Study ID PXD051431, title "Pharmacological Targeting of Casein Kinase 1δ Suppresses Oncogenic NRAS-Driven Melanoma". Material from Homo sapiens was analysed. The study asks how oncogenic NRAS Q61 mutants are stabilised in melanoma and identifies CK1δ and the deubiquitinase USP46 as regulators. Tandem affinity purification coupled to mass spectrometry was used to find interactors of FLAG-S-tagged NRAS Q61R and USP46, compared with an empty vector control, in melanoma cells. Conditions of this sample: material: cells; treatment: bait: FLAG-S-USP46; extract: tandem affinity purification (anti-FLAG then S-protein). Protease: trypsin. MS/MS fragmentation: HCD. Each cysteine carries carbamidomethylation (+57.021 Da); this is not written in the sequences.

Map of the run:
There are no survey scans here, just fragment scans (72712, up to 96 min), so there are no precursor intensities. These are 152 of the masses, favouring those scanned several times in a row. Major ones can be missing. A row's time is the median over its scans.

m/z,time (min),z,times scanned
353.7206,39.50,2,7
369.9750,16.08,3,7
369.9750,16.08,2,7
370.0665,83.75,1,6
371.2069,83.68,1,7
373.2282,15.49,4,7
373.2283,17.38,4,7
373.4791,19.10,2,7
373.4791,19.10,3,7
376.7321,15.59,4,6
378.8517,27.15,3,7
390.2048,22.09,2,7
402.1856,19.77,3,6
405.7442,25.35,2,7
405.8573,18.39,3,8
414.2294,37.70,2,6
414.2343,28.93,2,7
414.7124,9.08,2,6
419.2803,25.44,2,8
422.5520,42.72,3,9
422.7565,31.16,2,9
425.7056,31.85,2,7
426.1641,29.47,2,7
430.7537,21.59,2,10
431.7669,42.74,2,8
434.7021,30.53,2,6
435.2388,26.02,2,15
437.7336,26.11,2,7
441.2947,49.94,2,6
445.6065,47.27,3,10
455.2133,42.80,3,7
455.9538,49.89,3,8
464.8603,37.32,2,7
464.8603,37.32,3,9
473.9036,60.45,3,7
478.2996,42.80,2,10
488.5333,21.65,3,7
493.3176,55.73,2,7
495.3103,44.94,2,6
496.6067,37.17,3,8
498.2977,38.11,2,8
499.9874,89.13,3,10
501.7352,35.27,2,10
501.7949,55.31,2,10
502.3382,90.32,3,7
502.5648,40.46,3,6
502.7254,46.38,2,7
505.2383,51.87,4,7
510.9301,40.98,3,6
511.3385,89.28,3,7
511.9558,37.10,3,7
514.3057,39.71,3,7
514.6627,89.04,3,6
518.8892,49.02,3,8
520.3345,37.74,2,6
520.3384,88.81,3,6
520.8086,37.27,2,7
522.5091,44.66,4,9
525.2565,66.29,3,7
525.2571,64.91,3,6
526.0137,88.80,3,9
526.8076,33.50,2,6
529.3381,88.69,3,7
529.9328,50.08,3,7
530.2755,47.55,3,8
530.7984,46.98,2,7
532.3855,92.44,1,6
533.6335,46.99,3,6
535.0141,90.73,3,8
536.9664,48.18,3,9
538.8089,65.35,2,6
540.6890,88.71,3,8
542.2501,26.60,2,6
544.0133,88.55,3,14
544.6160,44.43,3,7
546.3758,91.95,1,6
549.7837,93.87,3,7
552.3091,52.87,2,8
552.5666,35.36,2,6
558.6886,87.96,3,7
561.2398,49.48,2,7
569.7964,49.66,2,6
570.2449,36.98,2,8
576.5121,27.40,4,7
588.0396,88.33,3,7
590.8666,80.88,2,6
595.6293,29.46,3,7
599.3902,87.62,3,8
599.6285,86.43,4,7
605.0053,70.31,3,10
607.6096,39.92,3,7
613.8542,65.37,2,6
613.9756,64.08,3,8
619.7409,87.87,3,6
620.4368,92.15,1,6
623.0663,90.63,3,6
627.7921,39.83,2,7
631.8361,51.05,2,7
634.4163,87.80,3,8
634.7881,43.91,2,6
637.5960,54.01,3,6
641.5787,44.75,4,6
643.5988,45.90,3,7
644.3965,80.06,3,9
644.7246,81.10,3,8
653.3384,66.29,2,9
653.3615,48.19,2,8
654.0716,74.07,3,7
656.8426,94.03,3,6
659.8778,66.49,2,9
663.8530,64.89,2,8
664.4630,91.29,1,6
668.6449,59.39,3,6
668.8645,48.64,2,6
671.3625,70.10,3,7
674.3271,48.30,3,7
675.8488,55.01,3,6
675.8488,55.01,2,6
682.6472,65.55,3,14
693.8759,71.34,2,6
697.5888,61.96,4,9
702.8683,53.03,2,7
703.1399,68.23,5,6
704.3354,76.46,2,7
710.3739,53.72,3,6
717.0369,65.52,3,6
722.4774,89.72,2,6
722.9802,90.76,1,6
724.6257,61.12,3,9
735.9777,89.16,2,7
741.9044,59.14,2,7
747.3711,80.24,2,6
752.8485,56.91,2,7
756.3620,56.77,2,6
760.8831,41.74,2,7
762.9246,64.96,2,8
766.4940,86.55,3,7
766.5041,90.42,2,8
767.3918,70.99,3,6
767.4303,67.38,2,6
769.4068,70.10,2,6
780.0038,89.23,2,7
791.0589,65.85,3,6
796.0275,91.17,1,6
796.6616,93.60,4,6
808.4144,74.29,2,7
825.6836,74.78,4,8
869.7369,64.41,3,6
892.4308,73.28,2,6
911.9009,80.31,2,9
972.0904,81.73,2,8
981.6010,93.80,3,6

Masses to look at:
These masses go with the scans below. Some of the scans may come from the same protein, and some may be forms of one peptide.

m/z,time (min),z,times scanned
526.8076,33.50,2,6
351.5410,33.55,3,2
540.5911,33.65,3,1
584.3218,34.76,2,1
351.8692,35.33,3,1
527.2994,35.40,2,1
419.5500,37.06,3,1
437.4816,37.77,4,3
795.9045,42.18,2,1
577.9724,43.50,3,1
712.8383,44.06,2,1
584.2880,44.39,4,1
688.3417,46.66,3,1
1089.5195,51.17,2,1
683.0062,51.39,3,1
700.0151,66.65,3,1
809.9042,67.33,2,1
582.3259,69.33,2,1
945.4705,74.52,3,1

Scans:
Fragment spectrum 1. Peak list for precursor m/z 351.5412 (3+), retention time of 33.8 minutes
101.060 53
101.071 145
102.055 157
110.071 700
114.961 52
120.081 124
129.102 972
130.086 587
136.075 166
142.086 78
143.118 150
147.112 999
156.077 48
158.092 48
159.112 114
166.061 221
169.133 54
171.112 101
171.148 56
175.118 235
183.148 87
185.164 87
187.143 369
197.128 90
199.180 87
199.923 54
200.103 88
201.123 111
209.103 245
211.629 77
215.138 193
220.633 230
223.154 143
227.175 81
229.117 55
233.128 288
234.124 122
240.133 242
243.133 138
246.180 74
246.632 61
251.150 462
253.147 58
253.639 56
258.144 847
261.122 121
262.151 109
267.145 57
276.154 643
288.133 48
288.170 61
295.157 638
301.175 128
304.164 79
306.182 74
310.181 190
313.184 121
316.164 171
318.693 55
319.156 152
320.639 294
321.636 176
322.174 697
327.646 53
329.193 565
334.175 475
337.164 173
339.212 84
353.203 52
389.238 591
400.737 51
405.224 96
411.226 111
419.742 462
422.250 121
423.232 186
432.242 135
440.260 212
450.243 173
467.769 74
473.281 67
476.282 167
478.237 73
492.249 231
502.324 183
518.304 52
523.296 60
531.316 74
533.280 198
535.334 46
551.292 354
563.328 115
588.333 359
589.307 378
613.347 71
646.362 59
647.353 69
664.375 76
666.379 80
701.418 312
Ranking:
1) TLHAQIIEK - 99%
Protein: Angiomotin (AMOT, Q4VCS5)
Marked peaks:
Imm-Q: 101.071
Imm-E: 102.055
Imm-H: 110.071
y1-H2O: 129.102
y1-NH3: 130.086
y1: 147.112
a2: 187.143
b2-H2O: 197.128
b2: 215.138
y2-H2O: 258.144
b5-H2O++: 267.145
y2: 276.154
internal-AQI: 313.184
internal-HAQ: 337.164
y3: 389.238
b4-H2O: 405.224
y7-NH3++: 411.226
y7++: 419.742
b4: 423.232
internal-LHAQ: 450.243
y8-NH3++: 467.769
y8++: 476.282
y4: 502.324
a5: 523.296
b5-H2O: 533.280
b5: 551.292
b6-H2O: 646.362
b6-NH3: 647.353
b6: 664.375
y6: 701.418

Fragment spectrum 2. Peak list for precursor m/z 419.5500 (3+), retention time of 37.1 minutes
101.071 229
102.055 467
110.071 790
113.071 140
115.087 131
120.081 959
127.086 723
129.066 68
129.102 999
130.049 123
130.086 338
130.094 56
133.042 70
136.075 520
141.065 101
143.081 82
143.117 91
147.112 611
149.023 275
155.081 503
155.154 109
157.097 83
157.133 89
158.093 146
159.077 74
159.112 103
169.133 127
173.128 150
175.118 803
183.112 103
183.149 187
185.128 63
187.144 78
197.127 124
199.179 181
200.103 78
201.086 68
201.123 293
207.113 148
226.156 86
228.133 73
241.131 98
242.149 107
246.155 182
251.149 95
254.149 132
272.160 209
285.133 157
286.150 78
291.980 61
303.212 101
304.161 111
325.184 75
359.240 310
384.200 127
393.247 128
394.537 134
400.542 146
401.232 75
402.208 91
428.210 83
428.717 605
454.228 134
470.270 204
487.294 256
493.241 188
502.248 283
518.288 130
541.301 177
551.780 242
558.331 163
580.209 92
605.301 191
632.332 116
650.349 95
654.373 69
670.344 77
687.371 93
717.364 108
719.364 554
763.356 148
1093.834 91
Ranking:
1) GPVFHSNTLER - 99%
Protein: Angiomotin (AMOT, Q4VCS5)
Marked peaks:
Imm-E: 102.055
Imm-H: 110.071
Imm-F: 120.081
a2: 127.086
b2: 155.081
y1-NH3: 158.093
y1: 175.118
a3: 226.156
b3: 254.149
y2-H2O: 286.150
y2: 304.161
internal-VFH: 384.200
y10+++: 400.542
y7++: 428.717
y8-H2O++: 493.241
y8++: 502.248
y4: 518.288
y9++: 551.780
y5: 632.332
y6: 719.364

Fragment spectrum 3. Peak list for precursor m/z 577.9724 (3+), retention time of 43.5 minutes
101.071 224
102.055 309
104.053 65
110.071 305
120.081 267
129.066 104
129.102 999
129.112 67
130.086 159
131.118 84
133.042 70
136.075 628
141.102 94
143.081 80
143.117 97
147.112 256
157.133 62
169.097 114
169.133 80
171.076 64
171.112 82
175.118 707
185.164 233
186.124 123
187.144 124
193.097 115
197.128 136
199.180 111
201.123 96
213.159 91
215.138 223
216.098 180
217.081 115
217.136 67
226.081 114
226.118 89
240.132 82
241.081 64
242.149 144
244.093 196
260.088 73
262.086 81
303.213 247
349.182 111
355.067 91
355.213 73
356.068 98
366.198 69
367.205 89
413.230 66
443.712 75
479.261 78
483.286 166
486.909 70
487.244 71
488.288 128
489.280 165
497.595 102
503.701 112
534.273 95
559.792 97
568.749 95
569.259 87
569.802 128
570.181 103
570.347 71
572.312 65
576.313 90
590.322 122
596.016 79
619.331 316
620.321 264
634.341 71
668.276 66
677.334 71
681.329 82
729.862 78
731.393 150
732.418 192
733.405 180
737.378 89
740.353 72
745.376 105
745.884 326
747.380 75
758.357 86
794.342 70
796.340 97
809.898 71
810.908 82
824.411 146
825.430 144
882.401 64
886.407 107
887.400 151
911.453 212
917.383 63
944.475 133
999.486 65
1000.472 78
Ranking:
1) IQKEEEEILMAN[Deamidated]KR - 90%
Protein: Angiomotin (AMOT, Q4VCS5)
Marked peaks:
Imm-Q: 101.071
Imm-E: 102.055
Imm-M: 104.053
y1: 175.118
b2: 242.149
y2: 303.213
y6++: 367.205
b7++: 443.712
y8-H2O++: 479.261
y4: 489.280
y5: 620.321
y6: 733.405
y12-NH3++: 737.378
b6-NH3: 740.353
y12++: 745.884
y13++: 809.898
b7: 886.407
b8: 999.486

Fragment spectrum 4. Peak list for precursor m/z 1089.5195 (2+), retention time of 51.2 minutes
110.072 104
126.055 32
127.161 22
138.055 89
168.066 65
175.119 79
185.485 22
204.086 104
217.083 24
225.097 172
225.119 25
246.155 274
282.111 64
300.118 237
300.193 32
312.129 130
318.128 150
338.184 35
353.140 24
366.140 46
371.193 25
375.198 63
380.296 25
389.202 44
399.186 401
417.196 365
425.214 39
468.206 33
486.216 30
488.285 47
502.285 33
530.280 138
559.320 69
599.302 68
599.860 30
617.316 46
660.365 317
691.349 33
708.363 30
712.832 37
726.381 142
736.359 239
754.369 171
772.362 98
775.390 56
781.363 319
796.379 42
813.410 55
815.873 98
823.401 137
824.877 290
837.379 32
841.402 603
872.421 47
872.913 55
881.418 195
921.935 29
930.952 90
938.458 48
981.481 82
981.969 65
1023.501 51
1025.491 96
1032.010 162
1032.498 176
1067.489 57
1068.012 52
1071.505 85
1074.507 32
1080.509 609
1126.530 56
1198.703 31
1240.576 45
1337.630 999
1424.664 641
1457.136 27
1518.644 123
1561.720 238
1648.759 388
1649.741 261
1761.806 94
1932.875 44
Ranking:
1) DTTVISHSPNTSYDTALEAR - 99%
Protein: Angiomotin (AMOT, Q4VCS5)
Marked peaks:
Imm-H: 110.072
y1: 175.119
b2: 217.083
internal-SH: 225.097
y2: 246.155
b3-H2O: 300.118
internal-VIS: 300.193
internal-SHS: 312.129
b3: 318.128
internal-ISH: 338.184
y3: 375.198
a4: 389.202
b4-H2O: 399.186
b4: 417.196
internal-ISHS: 425.214
y4: 488.285
a5: 502.285
b5: 530.280
y5: 559.320
b6-H2O: 599.302
b6: 617.316
y6: 660.365
y13++: 712.832
b7-H2O: 736.359
b7: 754.369
y14-H2O++: 772.362
y7: 775.390
y14++: 781.363
a8: 813.410
y15-H2O++: 815.873
b8-H2O: 823.401
y15++: 824.877
b16-NH3++: 837.379
b8: 841.402
y16-H2O++: 872.421
y16-NH3++: 872.913
y16++: 881.418
y17-H2O++: 921.935
y17++: 930.952
b9: 938.458
y18++: 981.481
y19-NH3++: 1023.501
y9: 1025.491
y19++: 1032.010
parent-H2O++: 1080.509
y10: 1126.530
b12: 1240.576
y12: 1337.630
y13: 1424.664
b14: 1518.644
y14: 1561.720
y15: 1648.759
b18: 1932.875

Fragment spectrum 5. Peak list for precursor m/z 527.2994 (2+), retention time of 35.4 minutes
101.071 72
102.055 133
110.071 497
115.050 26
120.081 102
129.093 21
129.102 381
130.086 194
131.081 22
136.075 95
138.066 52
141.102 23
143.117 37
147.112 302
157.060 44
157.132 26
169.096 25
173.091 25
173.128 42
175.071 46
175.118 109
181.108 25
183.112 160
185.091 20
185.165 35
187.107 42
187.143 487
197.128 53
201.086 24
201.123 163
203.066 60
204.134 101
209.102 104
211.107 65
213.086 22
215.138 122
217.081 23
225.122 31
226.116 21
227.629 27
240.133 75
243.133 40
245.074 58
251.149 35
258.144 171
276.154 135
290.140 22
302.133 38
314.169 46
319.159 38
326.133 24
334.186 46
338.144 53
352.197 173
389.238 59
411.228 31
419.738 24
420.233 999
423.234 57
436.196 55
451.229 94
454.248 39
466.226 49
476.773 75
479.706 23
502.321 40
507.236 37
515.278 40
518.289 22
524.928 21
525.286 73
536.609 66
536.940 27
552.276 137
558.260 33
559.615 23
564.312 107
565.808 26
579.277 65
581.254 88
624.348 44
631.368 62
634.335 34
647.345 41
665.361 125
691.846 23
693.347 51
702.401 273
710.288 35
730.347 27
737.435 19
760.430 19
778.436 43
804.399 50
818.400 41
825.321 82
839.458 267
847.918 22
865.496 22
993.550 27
Relative to scan 1, the neutral mass is about 0.98 Da heavier. The peaks in common include that scan's b2, b4, y1, y2, y3 and y4. Shifted by that mass, divided by the ion's charge: that scan's b5 to 552.276, b6 to 665.361, y6 to 702.401, y7++ to 420.233, y8++ to 476.773.
Ranking:
1) TLHAQ[Deamidated]IIEK - 99%
Protein: Angiomotin (AMOT, Q4VCS5)
Marked peaks:
Imm-E: 102.055
Imm-H: 110.071
y1-H2O: 129.102
y1-NH3: 130.086
y1: 147.112
internal-AQ[Deamidated]-CO: 173.091
internal-HA-CO: 181.108
a2: 187.143
b2-H2O: 197.128
internal-AQ[Deamidated]: 201.086
internal-HA: 209.102
b2: 215.138
internal-Q[Deamidated]I: 243.133
internal-LH: 251.149
y2-H2O: 258.144
y2: 276.154
internal-AQ[Deamidated]I: 314.169
b3-H2O: 334.186
internal-HAQ[Deamidated]: 338.144
b3: 352.197
y3: 389.238
y7-H2O++: 411.228
y7++: 420.233
b4: 423.234
internal-LHAQ[Deamidated]: 451.229
b8++: 454.248
y8++: 476.773
y4: 502.321
parent-H2O++: 518.289
b5: 552.276
y5: 631.368
b6-H2O: 647.345
b6: 665.361
y6: 702.401
b7-H2O: 760.430
b7: 778.436
y7: 839.458

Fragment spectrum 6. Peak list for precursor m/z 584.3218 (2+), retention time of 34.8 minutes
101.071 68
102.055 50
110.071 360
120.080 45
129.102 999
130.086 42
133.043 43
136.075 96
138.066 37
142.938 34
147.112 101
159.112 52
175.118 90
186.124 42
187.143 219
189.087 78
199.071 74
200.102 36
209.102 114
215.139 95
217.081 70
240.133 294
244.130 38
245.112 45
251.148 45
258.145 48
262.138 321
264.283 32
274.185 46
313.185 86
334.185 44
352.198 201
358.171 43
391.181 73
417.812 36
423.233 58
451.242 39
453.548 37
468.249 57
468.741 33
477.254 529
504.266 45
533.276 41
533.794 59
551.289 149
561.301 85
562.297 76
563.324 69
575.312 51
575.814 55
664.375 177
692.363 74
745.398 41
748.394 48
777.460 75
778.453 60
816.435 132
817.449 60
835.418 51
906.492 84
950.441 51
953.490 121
Compared with scan 1, the neutral mass is about 115.03 Da heavier. Recurring here: scan 1's b2, b4, b5 and b6. Moved by the same mass, divided by the ion's charge: that scan's y1 to 262.138 (y2 here), y2 to 391.181 (y3 here), y3 to 504.266 (y4 here), y6 to 816.435 (y7 here), y7++ to 477.254 (y8++ here).
Ranking:
1) TLHAQIIEKD - 99%
Protein: Angiomotin (AMOT, Q4VCS5)
Marked peaks:
Imm-Q: 101.071
Imm-E: 102.055
Imm-H: 110.071
a2: 187.143
internal-AQ: 200.102
internal-HA: 209.102
b2: 215.139
internal-EK-H2O: 240.133
y2-H2O: 244.130
y2-NH3: 245.112
internal-LH: 251.148
internal-EK: 258.145
y2: 262.138
internal-AQI: 313.185
b3-H2O: 334.185
b3: 352.198
y3: 391.181
b4: 423.233
y8-H2O++: 468.249
y8-NH3++: 468.741
y8++: 477.254
y4: 504.266
b5-H2O: 533.276
y9++: 533.794
b5: 551.289
parent-H2O++: 575.312
parent-NH3++: 575.814
b6: 664.375
y6: 745.398
b7: 777.460
y7: 816.435
b8: 906.492
y8: 953.490

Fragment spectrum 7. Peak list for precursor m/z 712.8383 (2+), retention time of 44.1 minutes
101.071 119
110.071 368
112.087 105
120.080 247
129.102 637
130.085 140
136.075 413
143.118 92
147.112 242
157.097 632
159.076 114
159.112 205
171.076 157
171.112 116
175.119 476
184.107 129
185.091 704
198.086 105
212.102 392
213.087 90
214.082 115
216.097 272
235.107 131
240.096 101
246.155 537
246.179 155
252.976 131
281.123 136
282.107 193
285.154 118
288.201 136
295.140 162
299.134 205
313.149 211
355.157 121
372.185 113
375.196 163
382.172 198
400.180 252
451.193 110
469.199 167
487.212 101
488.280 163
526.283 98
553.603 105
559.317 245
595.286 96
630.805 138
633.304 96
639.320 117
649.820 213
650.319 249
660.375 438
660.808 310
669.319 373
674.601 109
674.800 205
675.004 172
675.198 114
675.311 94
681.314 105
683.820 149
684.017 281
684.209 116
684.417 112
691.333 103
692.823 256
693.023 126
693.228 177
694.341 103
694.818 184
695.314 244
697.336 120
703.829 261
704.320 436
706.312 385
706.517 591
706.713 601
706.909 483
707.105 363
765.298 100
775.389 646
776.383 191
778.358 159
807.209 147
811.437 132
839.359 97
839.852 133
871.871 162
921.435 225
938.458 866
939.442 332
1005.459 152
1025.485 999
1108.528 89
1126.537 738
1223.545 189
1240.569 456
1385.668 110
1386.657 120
Compared with scan 4, the neutral mass is about 753.36 Da lighter. The peaks in common include that scan's y1, y2, y3, y4, y5, y7, y9 and y10. Moved by the same mass: that scan's b9 to 185.091 (b2 here), b12 to 487.212 (b5 here), b14 to 765.298 (b7 here).
Ranking:
1) SPNTSYDTALEAR - 99%
Protein: Angiomotin (AMOT, Q4VCS5)
Marked peaks:
Imm-R-NH3: 112.087
Imm-Y: 136.075
a2: 157.097
y1: 175.119
internal-PN-CO: 184.107
b2: 185.091
internal-NT-H2O: 198.086
internal-PN: 212.102
internal-NT: 216.097
y2: 246.155
b3-H2O: 281.123
b3-NH3: 282.107
internal-PNT-H2O: 295.140
b3: 299.134
internal-PNT: 313.149
a4: 372.185
y3: 375.196
b4-H2O: 382.172
b4: 400.180
b5-H2O: 469.199
b5: 487.212
y4: 488.280
y5: 559.317
y12-NH3++: 660.808
y12++: 669.319
parent-H2O++: 703.829
parent-NH3++: 704.320
b7: 765.298
y7: 775.389
y8-NH3: 921.435
y8: 938.458
y9: 1025.485
y10-H2O: 1108.528
y10: 1126.537
y11-NH3: 1223.545
y11: 1240.569

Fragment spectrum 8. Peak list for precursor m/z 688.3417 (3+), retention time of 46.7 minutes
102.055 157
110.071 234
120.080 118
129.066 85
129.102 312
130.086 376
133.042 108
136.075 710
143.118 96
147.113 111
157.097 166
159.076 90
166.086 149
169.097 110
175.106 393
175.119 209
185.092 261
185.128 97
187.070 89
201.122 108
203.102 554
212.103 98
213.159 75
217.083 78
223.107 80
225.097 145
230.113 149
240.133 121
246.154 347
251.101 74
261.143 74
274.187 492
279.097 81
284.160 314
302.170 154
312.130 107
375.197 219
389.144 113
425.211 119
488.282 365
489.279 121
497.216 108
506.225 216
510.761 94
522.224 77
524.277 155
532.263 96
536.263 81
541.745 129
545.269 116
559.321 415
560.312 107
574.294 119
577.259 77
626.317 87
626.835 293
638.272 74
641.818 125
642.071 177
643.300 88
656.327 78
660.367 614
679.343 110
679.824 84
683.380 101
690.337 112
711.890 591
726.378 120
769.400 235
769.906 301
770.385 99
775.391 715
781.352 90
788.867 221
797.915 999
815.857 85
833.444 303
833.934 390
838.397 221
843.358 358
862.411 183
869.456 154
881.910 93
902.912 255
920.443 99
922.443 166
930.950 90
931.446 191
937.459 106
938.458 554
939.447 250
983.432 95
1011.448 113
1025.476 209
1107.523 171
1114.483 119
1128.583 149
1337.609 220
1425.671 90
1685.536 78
Compared with scan 4, the neutral mass is about 115.02 Da lighter. Shared peaks include scan 4's y4, y5, y6, y7, y9, y12, y14++ and y17++. Moved by the same mass: that scan's b3 to 203.102 (b2 here), b4 to 302.170 (b3 here), b8 to 726.378 (b7 here).
Ranking:
1) TTVISHSPNTSYDTALEAR - 99%
Protein: Angiomotin (AMOT, Q4VCS5)
Marked peaks:
Imm-E: 102.055
Imm-H: 110.071
Imm-Y: 136.075
a2: 175.106
y1: 175.119
b2-H2O: 185.092
b2: 203.102
y2: 246.154
b3-H2O: 284.160
b3: 302.170
internal-SHS: 312.130
y3: 375.197
internal-ISHS: 425.211
y4: 488.282
b10-H2O++: 510.761
y5: 559.321
y6: 660.367
b7: 726.378
y7: 775.391
y14++: 781.352
b9-NH3: 920.443
y17-NH3++: 922.443
y17++: 930.950
y17++ M+1: 931.446
b9: 937.459
y8: 938.458
y9: 1025.476
b11-H2O: 1107.523
y12: 1337.609

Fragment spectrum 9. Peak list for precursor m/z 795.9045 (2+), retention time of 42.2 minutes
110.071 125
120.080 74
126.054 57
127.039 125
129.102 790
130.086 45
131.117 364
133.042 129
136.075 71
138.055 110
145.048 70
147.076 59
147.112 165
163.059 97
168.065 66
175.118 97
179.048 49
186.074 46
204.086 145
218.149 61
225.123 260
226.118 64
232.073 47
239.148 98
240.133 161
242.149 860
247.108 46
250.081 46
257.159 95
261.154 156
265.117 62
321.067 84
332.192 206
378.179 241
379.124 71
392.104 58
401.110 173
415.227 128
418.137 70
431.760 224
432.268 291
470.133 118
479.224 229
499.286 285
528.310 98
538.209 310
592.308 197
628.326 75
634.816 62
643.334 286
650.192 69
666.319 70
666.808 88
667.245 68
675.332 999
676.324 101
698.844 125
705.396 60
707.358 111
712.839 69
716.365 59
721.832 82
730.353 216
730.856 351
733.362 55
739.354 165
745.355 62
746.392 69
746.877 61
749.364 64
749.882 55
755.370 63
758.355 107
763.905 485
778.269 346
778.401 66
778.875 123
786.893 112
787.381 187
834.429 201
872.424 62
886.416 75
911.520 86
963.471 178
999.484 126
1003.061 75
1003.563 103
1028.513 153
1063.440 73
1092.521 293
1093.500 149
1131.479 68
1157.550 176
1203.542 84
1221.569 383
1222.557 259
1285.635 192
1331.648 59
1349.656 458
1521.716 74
Relative to scan 3, the neutral mass is about 141.10 Da lighter. Recurring here: scan 3's b2, b7 and b8. Shifted by that mass, divided by the ion's charge: scan 3's y5 to 479.224 (y4 here), y6 to 592.308 (y5 here), y12++ to 675.332 (y11++ here), y13++ to 739.354 (y12++ here).
Ranking:
1) IQKEEEEILM[Oxidation]ANK - 99%
Protein: Angiomotin (AMOT, Q4VCS5)
Marked peaks:
y1-H2O: 129.102
y1-NH3: 130.086
y1: 147.112
b2-NH3: 225.123
b2: 242.149
internal-QK: 257.159
y2: 261.154
y3: 332.192
y4-CH4SO: 415.227
y4: 479.224
b4: 499.286
y5-CH4SO: 528.310
y5: 592.308
b5: 628.326
y11-CH4SO++: 643.334
y11-H2O++: 666.319
y11-NH3++: 666.808
y11++: 675.332
y6: 705.396
y12-CH4SO++: 707.358
y12-H2O++: 730.353
y12-NH3++: 730.856
y12++: 739.354
parent-CH4SO++: 763.905
parent-H2O++: 786.893
parent-NH3++: 787.381
y7: 834.429
b7: 886.416
y8: 963.471
b8: 999.484
y9: 1092.521
y10-H2O: 1203.542
y10: 1221.569
y11-H2O: 1331.648
y11: 1349.656

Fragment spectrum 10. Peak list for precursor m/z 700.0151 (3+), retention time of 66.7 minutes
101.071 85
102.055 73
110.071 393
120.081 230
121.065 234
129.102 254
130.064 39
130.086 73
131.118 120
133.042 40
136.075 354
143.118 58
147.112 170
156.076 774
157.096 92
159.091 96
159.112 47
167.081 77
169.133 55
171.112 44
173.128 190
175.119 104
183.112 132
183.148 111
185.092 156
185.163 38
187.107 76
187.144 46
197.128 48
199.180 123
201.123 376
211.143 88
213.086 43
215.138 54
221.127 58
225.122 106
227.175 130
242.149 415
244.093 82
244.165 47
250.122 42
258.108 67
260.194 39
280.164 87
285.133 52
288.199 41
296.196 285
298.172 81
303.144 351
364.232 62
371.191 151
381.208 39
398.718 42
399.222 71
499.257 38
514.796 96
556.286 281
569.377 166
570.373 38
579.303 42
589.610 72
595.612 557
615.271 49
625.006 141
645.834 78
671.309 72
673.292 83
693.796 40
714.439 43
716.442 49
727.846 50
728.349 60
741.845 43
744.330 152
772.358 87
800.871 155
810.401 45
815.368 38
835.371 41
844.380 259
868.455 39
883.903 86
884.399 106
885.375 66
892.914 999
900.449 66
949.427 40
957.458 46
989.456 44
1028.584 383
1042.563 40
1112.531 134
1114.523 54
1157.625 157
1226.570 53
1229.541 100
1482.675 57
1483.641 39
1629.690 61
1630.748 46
Ranking:
1) LSIPSLTCNPDKTDGPVFH - 99%
Protein: Angiomotin (AMOT, Q4VCS5)
Marked peaks:
Imm-H: 110.071
Imm-F: 120.081
Imm-C(cam): 133.042
y1: 156.076
internal-PS-CO: 157.096
internal-PS-H2O: 167.081
internal-PV-CO: 169.133
a2: 173.128
b2-H2O: 183.112
internal-IP-CO: 183.148
internal-PS: 185.092
internal-LT-CO: 187.144
internal-PV: 197.128
b2: 201.123
internal-IP: 211.143
internal-PD: 213.086
internal-LT: 215.138
internal-SIP-H2O: 280.164
y2-H2O: 285.133
b3-H2O: 296.196
internal-SIP: 298.172
y2: 303.144
internal-PSLT: 399.222
y4: 499.257
y5: 556.286
y16+++: 595.612
y6: 671.309
internal-PSLTCN: 673.292
y12++: 693.796
y13++: 744.330
y7: 772.358
y14++: 800.871
y15-H2O++: 835.371
y15++: 844.380
y16-H2O++: 883.903
y16-NH3++: 884.399
y16++: 892.914
y8: 900.449
y10: 1112.531
y11: 1226.570

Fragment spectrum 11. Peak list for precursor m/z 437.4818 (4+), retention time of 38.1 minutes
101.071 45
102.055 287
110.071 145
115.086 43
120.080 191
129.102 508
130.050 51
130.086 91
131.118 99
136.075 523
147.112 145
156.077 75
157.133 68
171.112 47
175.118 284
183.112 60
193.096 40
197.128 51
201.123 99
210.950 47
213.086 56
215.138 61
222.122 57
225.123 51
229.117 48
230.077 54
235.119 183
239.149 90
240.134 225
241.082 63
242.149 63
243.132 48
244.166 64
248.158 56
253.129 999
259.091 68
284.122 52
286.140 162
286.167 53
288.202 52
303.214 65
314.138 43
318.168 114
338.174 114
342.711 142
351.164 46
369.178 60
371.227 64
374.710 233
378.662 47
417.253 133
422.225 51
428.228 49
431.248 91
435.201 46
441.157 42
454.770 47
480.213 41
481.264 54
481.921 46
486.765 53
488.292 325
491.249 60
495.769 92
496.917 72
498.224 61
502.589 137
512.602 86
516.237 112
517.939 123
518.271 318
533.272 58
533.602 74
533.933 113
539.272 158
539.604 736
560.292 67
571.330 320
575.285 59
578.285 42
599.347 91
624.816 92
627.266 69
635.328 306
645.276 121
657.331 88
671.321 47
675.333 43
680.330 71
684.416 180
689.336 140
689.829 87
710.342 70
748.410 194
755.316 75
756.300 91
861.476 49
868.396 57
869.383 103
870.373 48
Compared with scan 9, the neutral mass is about 156.10 Da heavier. Shared peaks include that scan's b2. Moved by the same mass: that scan's y1 to 303.214 (y2 here), y2 to 417.253 (y3 here), y3 to 488.292 (y4 here), y4 to 635.328 (y5 here), y5 to 748.410 (y6 here).
Ranking:
1) IQKEEEEILM[Oxidation]ANKR - 99%
Protein: Angiomotin (AMOT, Q4VCS5)
Marked peaks:
Imm-Q: 101.071
Imm-E: 102.055
y1: 175.118
b2-NH3: 225.123
b2: 242.149
y5-CH4SO++: 286.167
y2: 303.214
y5++: 318.168
y6-CH4SO++: 342.711
y6++: 374.710
y3: 417.253
y7++: 431.248
b7-NH3++: 435.201
y8-H2O++: 486.765
y4: 488.292
b8-H2O++: 491.249
y8++: 495.769
y12+++: 502.589
y9++: 560.292
y5-CH4SO: 571.330
y10++: 624.816
y5: 635.328
y11-H2O++: 680.330
y6-CH4SO: 684.416
y11++: 689.336
y6: 748.410
b7-H2O: 868.396
b7-NH3: 869.383

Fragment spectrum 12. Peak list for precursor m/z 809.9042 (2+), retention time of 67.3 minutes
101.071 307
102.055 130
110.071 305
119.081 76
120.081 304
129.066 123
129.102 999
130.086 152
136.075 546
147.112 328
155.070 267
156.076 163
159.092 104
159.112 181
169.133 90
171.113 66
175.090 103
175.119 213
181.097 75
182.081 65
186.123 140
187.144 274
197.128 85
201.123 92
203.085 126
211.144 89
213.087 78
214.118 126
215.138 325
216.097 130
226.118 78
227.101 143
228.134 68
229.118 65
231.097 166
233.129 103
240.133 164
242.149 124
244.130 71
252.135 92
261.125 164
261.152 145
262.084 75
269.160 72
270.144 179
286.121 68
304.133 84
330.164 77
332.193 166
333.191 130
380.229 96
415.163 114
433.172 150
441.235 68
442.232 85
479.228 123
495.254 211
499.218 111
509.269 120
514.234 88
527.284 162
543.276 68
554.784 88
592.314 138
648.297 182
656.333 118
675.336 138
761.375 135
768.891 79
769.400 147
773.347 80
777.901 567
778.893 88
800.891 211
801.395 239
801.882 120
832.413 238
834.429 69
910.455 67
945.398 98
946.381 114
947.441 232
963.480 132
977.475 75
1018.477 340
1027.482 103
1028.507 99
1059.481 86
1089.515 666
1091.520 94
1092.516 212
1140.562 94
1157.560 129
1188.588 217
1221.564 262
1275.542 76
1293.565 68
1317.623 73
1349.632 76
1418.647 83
Against scan 9, this peptide measures about 28.00 Da heavier. Shared peaks include scan 9's y3, y4, y5, y7, y8, y9, y10 and y11++. Shifted by that mass: that scan's b2 to 270.144, b4 to 527.284, b5 to 656.333, b8 to 1027.482.
Ranking:
1) [Formyl]-IQKEEEEILM[Oxidation]ANK - 85%
Protein: Angiomotin (AMOT, Q4VCS5)
Marked peaks:
Imm-Q: 101.071
Imm-E: 102.055
y1-H2O: 129.102
y1-NH3: 130.086
y1: 147.112
a2: 242.149
y2-NH3: 244.130
b2-H2O: 252.135
y2: 261.152
b2: 270.144
y3: 332.193
b3-H2O: 380.229
y4: 479.228
b4-H2O: 509.269
b4: 527.284
y5: 592.314
b5: 656.333
y11++: 675.336
parent-CH4SO++: 777.901
parent-H2O++: 800.891
parent-NH3++: 801.395
y7: 834.429
y8: 963.480
b8: 1027.482
y9: 1092.516
b9: 1140.562
y10-CH4SO: 1157.560
y10: 1221.564

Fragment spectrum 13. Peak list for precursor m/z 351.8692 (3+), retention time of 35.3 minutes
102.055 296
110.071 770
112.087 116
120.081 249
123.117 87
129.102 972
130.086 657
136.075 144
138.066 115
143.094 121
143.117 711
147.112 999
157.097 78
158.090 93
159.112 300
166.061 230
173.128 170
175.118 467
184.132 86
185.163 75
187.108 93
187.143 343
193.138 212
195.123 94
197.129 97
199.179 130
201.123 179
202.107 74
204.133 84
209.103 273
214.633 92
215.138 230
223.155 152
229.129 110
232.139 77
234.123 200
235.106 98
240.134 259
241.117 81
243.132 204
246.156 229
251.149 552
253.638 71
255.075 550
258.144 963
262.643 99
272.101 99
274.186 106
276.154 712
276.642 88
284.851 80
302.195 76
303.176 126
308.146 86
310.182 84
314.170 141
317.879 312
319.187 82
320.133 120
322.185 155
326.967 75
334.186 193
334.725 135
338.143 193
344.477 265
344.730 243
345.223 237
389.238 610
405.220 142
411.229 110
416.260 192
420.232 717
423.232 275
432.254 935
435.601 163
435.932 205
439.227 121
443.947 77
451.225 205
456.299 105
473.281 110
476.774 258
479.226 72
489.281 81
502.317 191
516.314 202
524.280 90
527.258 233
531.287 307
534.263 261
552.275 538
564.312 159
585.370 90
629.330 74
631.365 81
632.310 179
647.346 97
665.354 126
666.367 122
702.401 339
The same neutral mass as scan 5, in a different charge state and at about the same time. The peaks in common include that scan's y1, y2, y3, y4, y5, y6, y7++ and y8++.
Ranking:
1) TLHAQ[Deamidated]IIEK - 99%
Protein: Angiomotin (AMOT, Q4VCS5)
Marked peaks:
Imm-E: 102.055
Imm-H: 110.071
y1-H2O: 129.102
y1-NH3: 130.086
y1: 147.112
a2: 187.143
y3++: 195.123
b2-H2O: 197.129
b2: 215.138
y2-H2O: 258.144
y2: 276.154
b5++: 276.642
internal-AQ[Deamidated]I: 314.170
internal-LHA: 322.185
b3-H2O: 334.186
internal-HAQ[Deamidated]: 338.143
y3: 389.238
b4-H2O: 405.220
y7-H2O++: 411.229
y7++: 420.232
b4: 423.232
internal-LHAQ[Deamidated]: 451.225
y8++: 476.774
y4: 502.317
a5: 524.280
b5-H2O: 534.263
b5: 552.275
y5: 631.365
b6-H2O: 647.346
b6: 665.354
y6: 702.401

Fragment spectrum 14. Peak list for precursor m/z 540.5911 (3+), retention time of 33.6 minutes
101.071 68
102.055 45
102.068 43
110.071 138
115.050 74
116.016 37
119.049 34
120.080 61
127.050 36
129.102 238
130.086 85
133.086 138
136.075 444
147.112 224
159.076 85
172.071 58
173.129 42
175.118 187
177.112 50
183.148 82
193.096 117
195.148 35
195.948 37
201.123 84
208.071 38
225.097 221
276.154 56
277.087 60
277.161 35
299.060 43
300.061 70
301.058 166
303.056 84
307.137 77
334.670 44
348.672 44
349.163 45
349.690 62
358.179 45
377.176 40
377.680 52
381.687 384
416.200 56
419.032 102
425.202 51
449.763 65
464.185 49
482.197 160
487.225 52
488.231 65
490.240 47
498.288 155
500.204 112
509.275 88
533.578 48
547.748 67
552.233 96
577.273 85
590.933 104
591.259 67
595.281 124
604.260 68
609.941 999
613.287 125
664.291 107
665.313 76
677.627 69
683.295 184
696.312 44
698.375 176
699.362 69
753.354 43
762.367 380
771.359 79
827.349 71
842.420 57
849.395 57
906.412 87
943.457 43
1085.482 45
Ranking:
1) SHSSTLTGSPIM[Oxidation]EEK - 99%
Protein: Angiomotin (AMOT, Q4VCS5)
Marked peaks:
Imm-E: 102.055
Imm-H: 110.071
y1-H2O: 129.102
y1-NH3: 130.086
y1: 147.112
b2: 225.097
y2: 276.154
y6-CH4SO++: 349.690
internal-PIM[Oxidation]: 358.179
b8-H2O++: 377.176
y6++: 381.687
y7-H2O++: 416.200
y7++: 425.202
b5-H2O: 482.197
y4-CH4SO: 488.231
b5: 500.204
y4: 552.233
b6-H2O: 595.281
b6: 613.287
y5: 665.313
b8-H2O: 753.354
y6: 762.367
b8: 771.359
y8-CH4SO: 842.420
y7: 849.395
y8: 906.412

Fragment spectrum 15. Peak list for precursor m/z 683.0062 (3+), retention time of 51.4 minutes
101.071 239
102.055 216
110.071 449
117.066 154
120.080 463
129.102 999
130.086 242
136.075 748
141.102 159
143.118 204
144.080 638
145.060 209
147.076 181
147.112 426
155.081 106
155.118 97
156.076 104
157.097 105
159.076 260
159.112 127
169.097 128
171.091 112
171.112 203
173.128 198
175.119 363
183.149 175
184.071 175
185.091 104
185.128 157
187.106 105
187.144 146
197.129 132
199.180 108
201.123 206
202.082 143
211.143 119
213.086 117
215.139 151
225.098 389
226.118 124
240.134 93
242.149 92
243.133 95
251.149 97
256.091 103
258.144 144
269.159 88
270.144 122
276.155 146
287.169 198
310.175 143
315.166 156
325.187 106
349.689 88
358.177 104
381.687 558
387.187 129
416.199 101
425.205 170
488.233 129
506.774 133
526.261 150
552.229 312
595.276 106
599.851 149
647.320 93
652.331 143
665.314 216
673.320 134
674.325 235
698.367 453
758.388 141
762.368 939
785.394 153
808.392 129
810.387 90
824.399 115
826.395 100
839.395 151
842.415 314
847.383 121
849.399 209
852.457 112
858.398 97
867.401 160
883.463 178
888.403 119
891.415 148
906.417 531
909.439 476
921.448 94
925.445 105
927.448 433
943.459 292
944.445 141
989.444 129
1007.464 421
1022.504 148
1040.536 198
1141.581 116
Against scan 14, the neutral mass is about 427.25 Da heavier. Recurring here: that scan's y2, y4, y5, y6, y6++, y7, y7++ and y8. Moved by the same mass: that scan's b2 to 652.331 (b7 here), b5 to 927.448 (b10 here), b6 to 1040.536 (b11 here).
Ranking:
1) GSGLLSHSSTLTGSPIM[Oxidation]EEK - 99%
Protein: Angiomotin (AMOT, Q4VCS5)
Marked peaks:
Imm-E: 102.055
Imm-H: 110.071
a2: 117.066
y1-H2O: 129.102
y1-NH3: 130.086
b2: 145.060
y1: 147.112
b3-H2O: 184.071
b3: 202.082
y2-H2O: 258.144
y2: 276.155
a4: 287.169
b4: 315.166
y6-CH4SO++: 349.689
internal-PIM[Oxidation]: 358.177
y6++: 381.687
y3-H2O: 387.187
y7-H2O++: 416.199
y7++: 425.205
y4-CH4SO: 488.233
y4: 552.229
b7: 652.331
y5: 665.314
y6-CH4SO: 698.367
y6: 762.368
b9-H2O: 808.392
y15++: 810.387
b9: 826.395
y7: 849.399
y16-NH3++: 858.398
y8-H2O: 888.403
y8: 906.417
b10-H2O: 909.439
b10: 927.448
y18-NH3++: 943.459
y9-H2O: 989.444
y9: 1007.464
b11: 1040.536
b12: 1141.581

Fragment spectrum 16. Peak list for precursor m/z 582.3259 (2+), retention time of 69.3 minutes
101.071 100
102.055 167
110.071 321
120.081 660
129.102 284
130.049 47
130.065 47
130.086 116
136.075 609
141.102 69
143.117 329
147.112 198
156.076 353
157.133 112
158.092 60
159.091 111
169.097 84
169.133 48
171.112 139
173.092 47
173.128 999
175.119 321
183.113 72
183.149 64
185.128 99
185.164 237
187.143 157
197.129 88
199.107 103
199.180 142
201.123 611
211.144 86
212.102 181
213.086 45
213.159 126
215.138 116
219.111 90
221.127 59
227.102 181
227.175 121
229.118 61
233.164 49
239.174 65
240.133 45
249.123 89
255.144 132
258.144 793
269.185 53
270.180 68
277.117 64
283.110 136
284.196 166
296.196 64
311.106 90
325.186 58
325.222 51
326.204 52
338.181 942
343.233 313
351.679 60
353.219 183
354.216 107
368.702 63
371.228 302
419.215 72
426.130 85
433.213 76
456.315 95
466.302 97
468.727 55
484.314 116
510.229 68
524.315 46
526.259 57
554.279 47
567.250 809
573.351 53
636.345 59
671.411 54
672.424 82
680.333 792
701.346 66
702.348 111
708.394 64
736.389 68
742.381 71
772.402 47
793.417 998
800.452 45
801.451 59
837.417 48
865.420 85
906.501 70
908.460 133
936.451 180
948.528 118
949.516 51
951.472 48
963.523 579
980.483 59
Ranking:
1) SLGILLGGDYR - 99%
Protein: Angiomotin (AMOT, Q4VCS5)
Marked peaks:
Imm-Y: 136.075
internal-LG-CO: 143.117
y1-NH3: 158.092
internal-LG: 171.112
a2: 173.128
y1: 175.119
b2-H2O: 183.113
internal-IL-CO: 199.180
b2: 201.123
internal-IL: 227.175
b3-H2O: 240.133
b3: 258.144
internal-LGI: 284.196
y2: 338.181
a4: 343.233
b4-H2O: 353.219
b4: 371.228
a5: 456.315
b5-H2O: 466.302
b5: 484.314
y4: 510.229
y5: 567.250
y6: 680.333
y7: 793.417
y8: 906.501
y9: 963.523

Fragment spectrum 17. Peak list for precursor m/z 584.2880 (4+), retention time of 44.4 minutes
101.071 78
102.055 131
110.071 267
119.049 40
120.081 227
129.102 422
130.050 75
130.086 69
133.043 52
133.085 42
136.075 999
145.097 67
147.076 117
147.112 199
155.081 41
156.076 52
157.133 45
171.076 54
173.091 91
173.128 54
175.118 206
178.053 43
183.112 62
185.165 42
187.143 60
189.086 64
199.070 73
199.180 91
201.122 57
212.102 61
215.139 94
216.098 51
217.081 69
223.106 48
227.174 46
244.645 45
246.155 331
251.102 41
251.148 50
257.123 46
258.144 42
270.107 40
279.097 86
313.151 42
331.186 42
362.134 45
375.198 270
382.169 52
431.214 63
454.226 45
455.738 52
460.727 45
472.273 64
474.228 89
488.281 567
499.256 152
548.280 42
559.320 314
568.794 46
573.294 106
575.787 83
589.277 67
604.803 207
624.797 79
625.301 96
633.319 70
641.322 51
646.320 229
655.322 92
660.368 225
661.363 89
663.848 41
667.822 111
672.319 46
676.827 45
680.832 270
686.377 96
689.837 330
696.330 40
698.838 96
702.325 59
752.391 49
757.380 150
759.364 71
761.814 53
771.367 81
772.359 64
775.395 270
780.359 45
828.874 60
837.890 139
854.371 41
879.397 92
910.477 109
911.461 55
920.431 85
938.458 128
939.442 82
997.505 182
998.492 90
Against scan 4, the neutral mass is about 156.10 Da heavier. Shared peaks include that scan's y1, y2, y3, y4, y5, y6 and y7. Moved by the same mass: scan 4's b3 to 474.228 (b4 here), b4 to 573.294 (b5 here), b5 to 686.377 (b6 here), b7 to 910.477 (b8 here), b8 to 997.505 (b9 here).
Ranking:
1) RDTTVISHSPNTSYDTALEAR - 99%
Protein: Angiomotin (AMOT, Q4VCS5)
Marked peaks:
Imm-E: 102.055
Imm-H: 110.071
Imm-Y: 136.075
internal-TA-CO: 145.097
internal-TA-H2O: 155.081
internal-TS-H2O: 171.076
internal-TA: 173.091
internal-TV-CO: 173.128
y1: 175.118
internal-TV-H2O: 183.112
internal-TS: 189.086
internal-DT-H2O: 199.070
internal-TV: 201.122
internal-PN: 212.102
internal-NT: 216.098
internal-DT: 217.081
internal-SY-CO: 223.106
y4++: 244.645
y2: 246.155
internal-SY: 251.102
internal-YD: 279.097
internal-PNT: 313.151
y3: 375.198
b8++: 455.738
y8-H2O++: 460.727
b4: 474.228
y4: 488.281
b9++: 499.256
y5: 559.320
b5: 573.294
b11++: 604.803
b12-H2O++: 646.320
b12++: 655.322
y6: 660.368
b6: 686.377
b13-H2O++: 689.837
b13++: 698.838
y7-H2O: 757.380
b14-H2O++: 771.367
y14-H2O++: 772.359
y7: 775.395
b15-H2O++: 828.874
b15++: 837.890
b16-H2O++: 879.397
b8: 910.477
y8: 938.458
b9: 997.505

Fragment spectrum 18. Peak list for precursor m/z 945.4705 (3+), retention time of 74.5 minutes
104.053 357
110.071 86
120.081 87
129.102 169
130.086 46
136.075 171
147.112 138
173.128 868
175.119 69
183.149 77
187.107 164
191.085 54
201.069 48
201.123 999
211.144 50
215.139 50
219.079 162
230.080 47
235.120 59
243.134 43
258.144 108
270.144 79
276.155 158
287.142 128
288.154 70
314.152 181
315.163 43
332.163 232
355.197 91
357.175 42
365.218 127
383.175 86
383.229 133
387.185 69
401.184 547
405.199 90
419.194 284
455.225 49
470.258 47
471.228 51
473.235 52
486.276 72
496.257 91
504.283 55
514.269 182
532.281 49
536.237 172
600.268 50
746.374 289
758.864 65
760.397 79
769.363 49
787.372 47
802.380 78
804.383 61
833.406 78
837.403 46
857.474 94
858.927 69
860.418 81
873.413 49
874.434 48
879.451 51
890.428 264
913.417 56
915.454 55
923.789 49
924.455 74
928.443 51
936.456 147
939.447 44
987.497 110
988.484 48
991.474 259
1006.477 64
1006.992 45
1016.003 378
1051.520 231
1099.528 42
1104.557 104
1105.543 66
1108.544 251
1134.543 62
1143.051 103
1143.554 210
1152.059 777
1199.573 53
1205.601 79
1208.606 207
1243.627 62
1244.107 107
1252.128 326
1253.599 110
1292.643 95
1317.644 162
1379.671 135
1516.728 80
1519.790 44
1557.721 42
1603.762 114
Ranking:
1) SLMSISNAGSGLLSHSSTLTGSPIMEEK - 99%
Protein: Angiomotin (AMOT, Q4VCS5)
Marked peaks:
Imm-M: 104.053
Imm-H: 110.071
y1-H2O: 129.102
y1-NH3: 130.086
y1: 147.112
a2: 173.128
internal-PI-CO: 183.149
internal-MS-CO: 191.085
internal-MS-H2O: 201.069
b2: 201.123
internal-PI: 211.144
internal-TL: 215.139
internal-MS: 219.079
y2-H2O: 258.144
internal-SIS-H2O: 270.144
y2: 276.155
internal-SIS: 288.154
b3-H2O: 314.152
internal-ISN: 315.163
b3: 332.163
internal-GSPI: 355.197
y3-H2O: 387.185
b4-H2O: 401.184
y3: 405.199
b4: 419.194
internal-PIME: 471.228
a5: 504.283
b5-H2O: 514.269
b5: 532.281
y4: 536.237
internal-PIMEE: 600.268
y6: 746.374
y14++: 758.864
b8-NH3: 787.372
y15++: 802.380
b8: 804.383
y7: 833.406
y16++: 858.927
y8: 890.428
y19++: 987.497
y9: 991.474
y20-H2O++: 1006.992
y20++: 1016.003
y21++: 1051.520
y22-H2O++: 1099.528
y10: 1104.557
y22++: 1108.544
y23-H2O++: 1143.051
y23-NH3++: 1143.554
y23++: 1152.059
y11: 1205.601
y24++: 1208.606
y25++: 1252.128
y12: 1292.643
y26++: 1317.644
y13: 1379.671
y14: 1516.728
y15: 1603.762

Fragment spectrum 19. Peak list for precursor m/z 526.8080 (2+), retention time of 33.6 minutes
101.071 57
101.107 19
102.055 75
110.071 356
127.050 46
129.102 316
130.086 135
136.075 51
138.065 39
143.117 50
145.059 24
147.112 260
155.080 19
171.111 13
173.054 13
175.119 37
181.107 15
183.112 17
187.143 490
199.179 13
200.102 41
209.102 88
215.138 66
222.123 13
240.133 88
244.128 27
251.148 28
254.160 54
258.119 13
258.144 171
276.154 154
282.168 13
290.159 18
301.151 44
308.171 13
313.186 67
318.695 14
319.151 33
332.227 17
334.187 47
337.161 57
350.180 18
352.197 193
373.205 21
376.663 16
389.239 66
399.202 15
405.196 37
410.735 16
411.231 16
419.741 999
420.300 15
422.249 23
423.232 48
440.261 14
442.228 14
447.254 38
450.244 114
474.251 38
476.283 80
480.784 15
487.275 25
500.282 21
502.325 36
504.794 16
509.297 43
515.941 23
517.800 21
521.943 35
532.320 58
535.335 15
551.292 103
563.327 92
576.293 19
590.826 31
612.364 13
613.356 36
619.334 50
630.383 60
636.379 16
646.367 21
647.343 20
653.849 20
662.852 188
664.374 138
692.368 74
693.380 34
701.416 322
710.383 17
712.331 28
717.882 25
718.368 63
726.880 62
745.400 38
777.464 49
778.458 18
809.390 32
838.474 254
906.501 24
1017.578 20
Same neutral mass as scan 1, at another charge and at about the same time. Recurring here: that scan's b6, y1, y2, y3, y4, y6, y7++ and y8++.
Ranking:
1) TLHAQIIEK - 99%
Protein: Angiomotin (AMOT, Q4VCS5)
Marked peaks:
Imm-Q: 101.071
Imm-K: 101.107
Imm-E: 102.055
Imm-H: 110.071
y1-H2O: 129.102
y1-NH3: 130.086
y1: 147.112
internal-HA-CO: 181.107
a2: 187.143
internal-AQ: 200.102
internal-HA: 209.102
b2: 215.138
internal-LH: 251.148
y2-H2O: 258.144
y2: 276.154
internal-AQI: 313.186
b3-H2O: 334.187
internal-HAQ: 337.161
b3: 352.197
y3: 389.239
y7-H2O++: 410.735
y7-NH3++: 411.231
y7++: 419.741
b4: 423.232
internal-LHAQ: 450.244
y8++: 476.283
y4: 502.325
parent-H2O++: 517.800
b5: 551.292
y5-H2O: 612.364
y5-NH3: 613.356
y5: 630.383
a6: 636.379
b6-H2O: 646.367
b6-NH3: 647.343
b6: 664.374
y6: 701.416
b7: 777.464
y7: 838.474
b8: 906.501

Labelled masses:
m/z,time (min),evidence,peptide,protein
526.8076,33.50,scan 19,TLHAQIIEK,AMOT
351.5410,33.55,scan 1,TLHAQIIEK,AMOT
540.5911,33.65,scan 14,SHSSTLTGSPIM[Oxidation]EEK,AMOT
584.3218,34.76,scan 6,TLHAQIIEKD,AMOT
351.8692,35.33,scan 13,TLHAQ[Deamidated]IIEK,AMOT
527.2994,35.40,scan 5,TLHAQ[Deamidated]IIEK,AMOT
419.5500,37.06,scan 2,GPVFHSNTLER,AMOT
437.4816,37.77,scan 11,IQKEEEEILM[Oxidation]ANKR,AMOT
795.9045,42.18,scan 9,IQKEEEEILM[Oxidation]ANK,AMOT
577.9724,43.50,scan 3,IQKEEEEILMAN[Deamidated]KR,AMOT
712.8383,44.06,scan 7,SPNTSYDTALEAR,AMOT
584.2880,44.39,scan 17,RDTTVISHSPNTSYDTALEAR,AMOT
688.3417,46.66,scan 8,TTVISHSPNTSYDTALEAR,AMOT
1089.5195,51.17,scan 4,DTTVISHSPNTSYDTALEAR,AMOT
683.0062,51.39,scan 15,GSGLLSHSSTLTGSPIM[Oxidation]EEK,AMOT
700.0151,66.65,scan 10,LSIPSLTCNPDKTDGPVFH,AMOT
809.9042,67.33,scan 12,[Formyl]-IQKEEEEILM[Oxidation]ANK,AMOT
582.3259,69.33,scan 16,SLGILLGGDYR,AMOT
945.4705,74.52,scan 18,SLMSISNAGSGLLSHSSTLTGSPIMEEK,AMOT

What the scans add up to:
- Scans 1, 2, 3, 4, 5, 6, 7, 8, 9, 10, 11, 12, 13, 14, 15, 16, 17, 18 and 19: 14 peptides of Angiomotin (AMOT, Q4VCS5). These scans cover residues 706-740, 750-759, 787-814, 823-833 and 1040-1064 of its 1084 residues.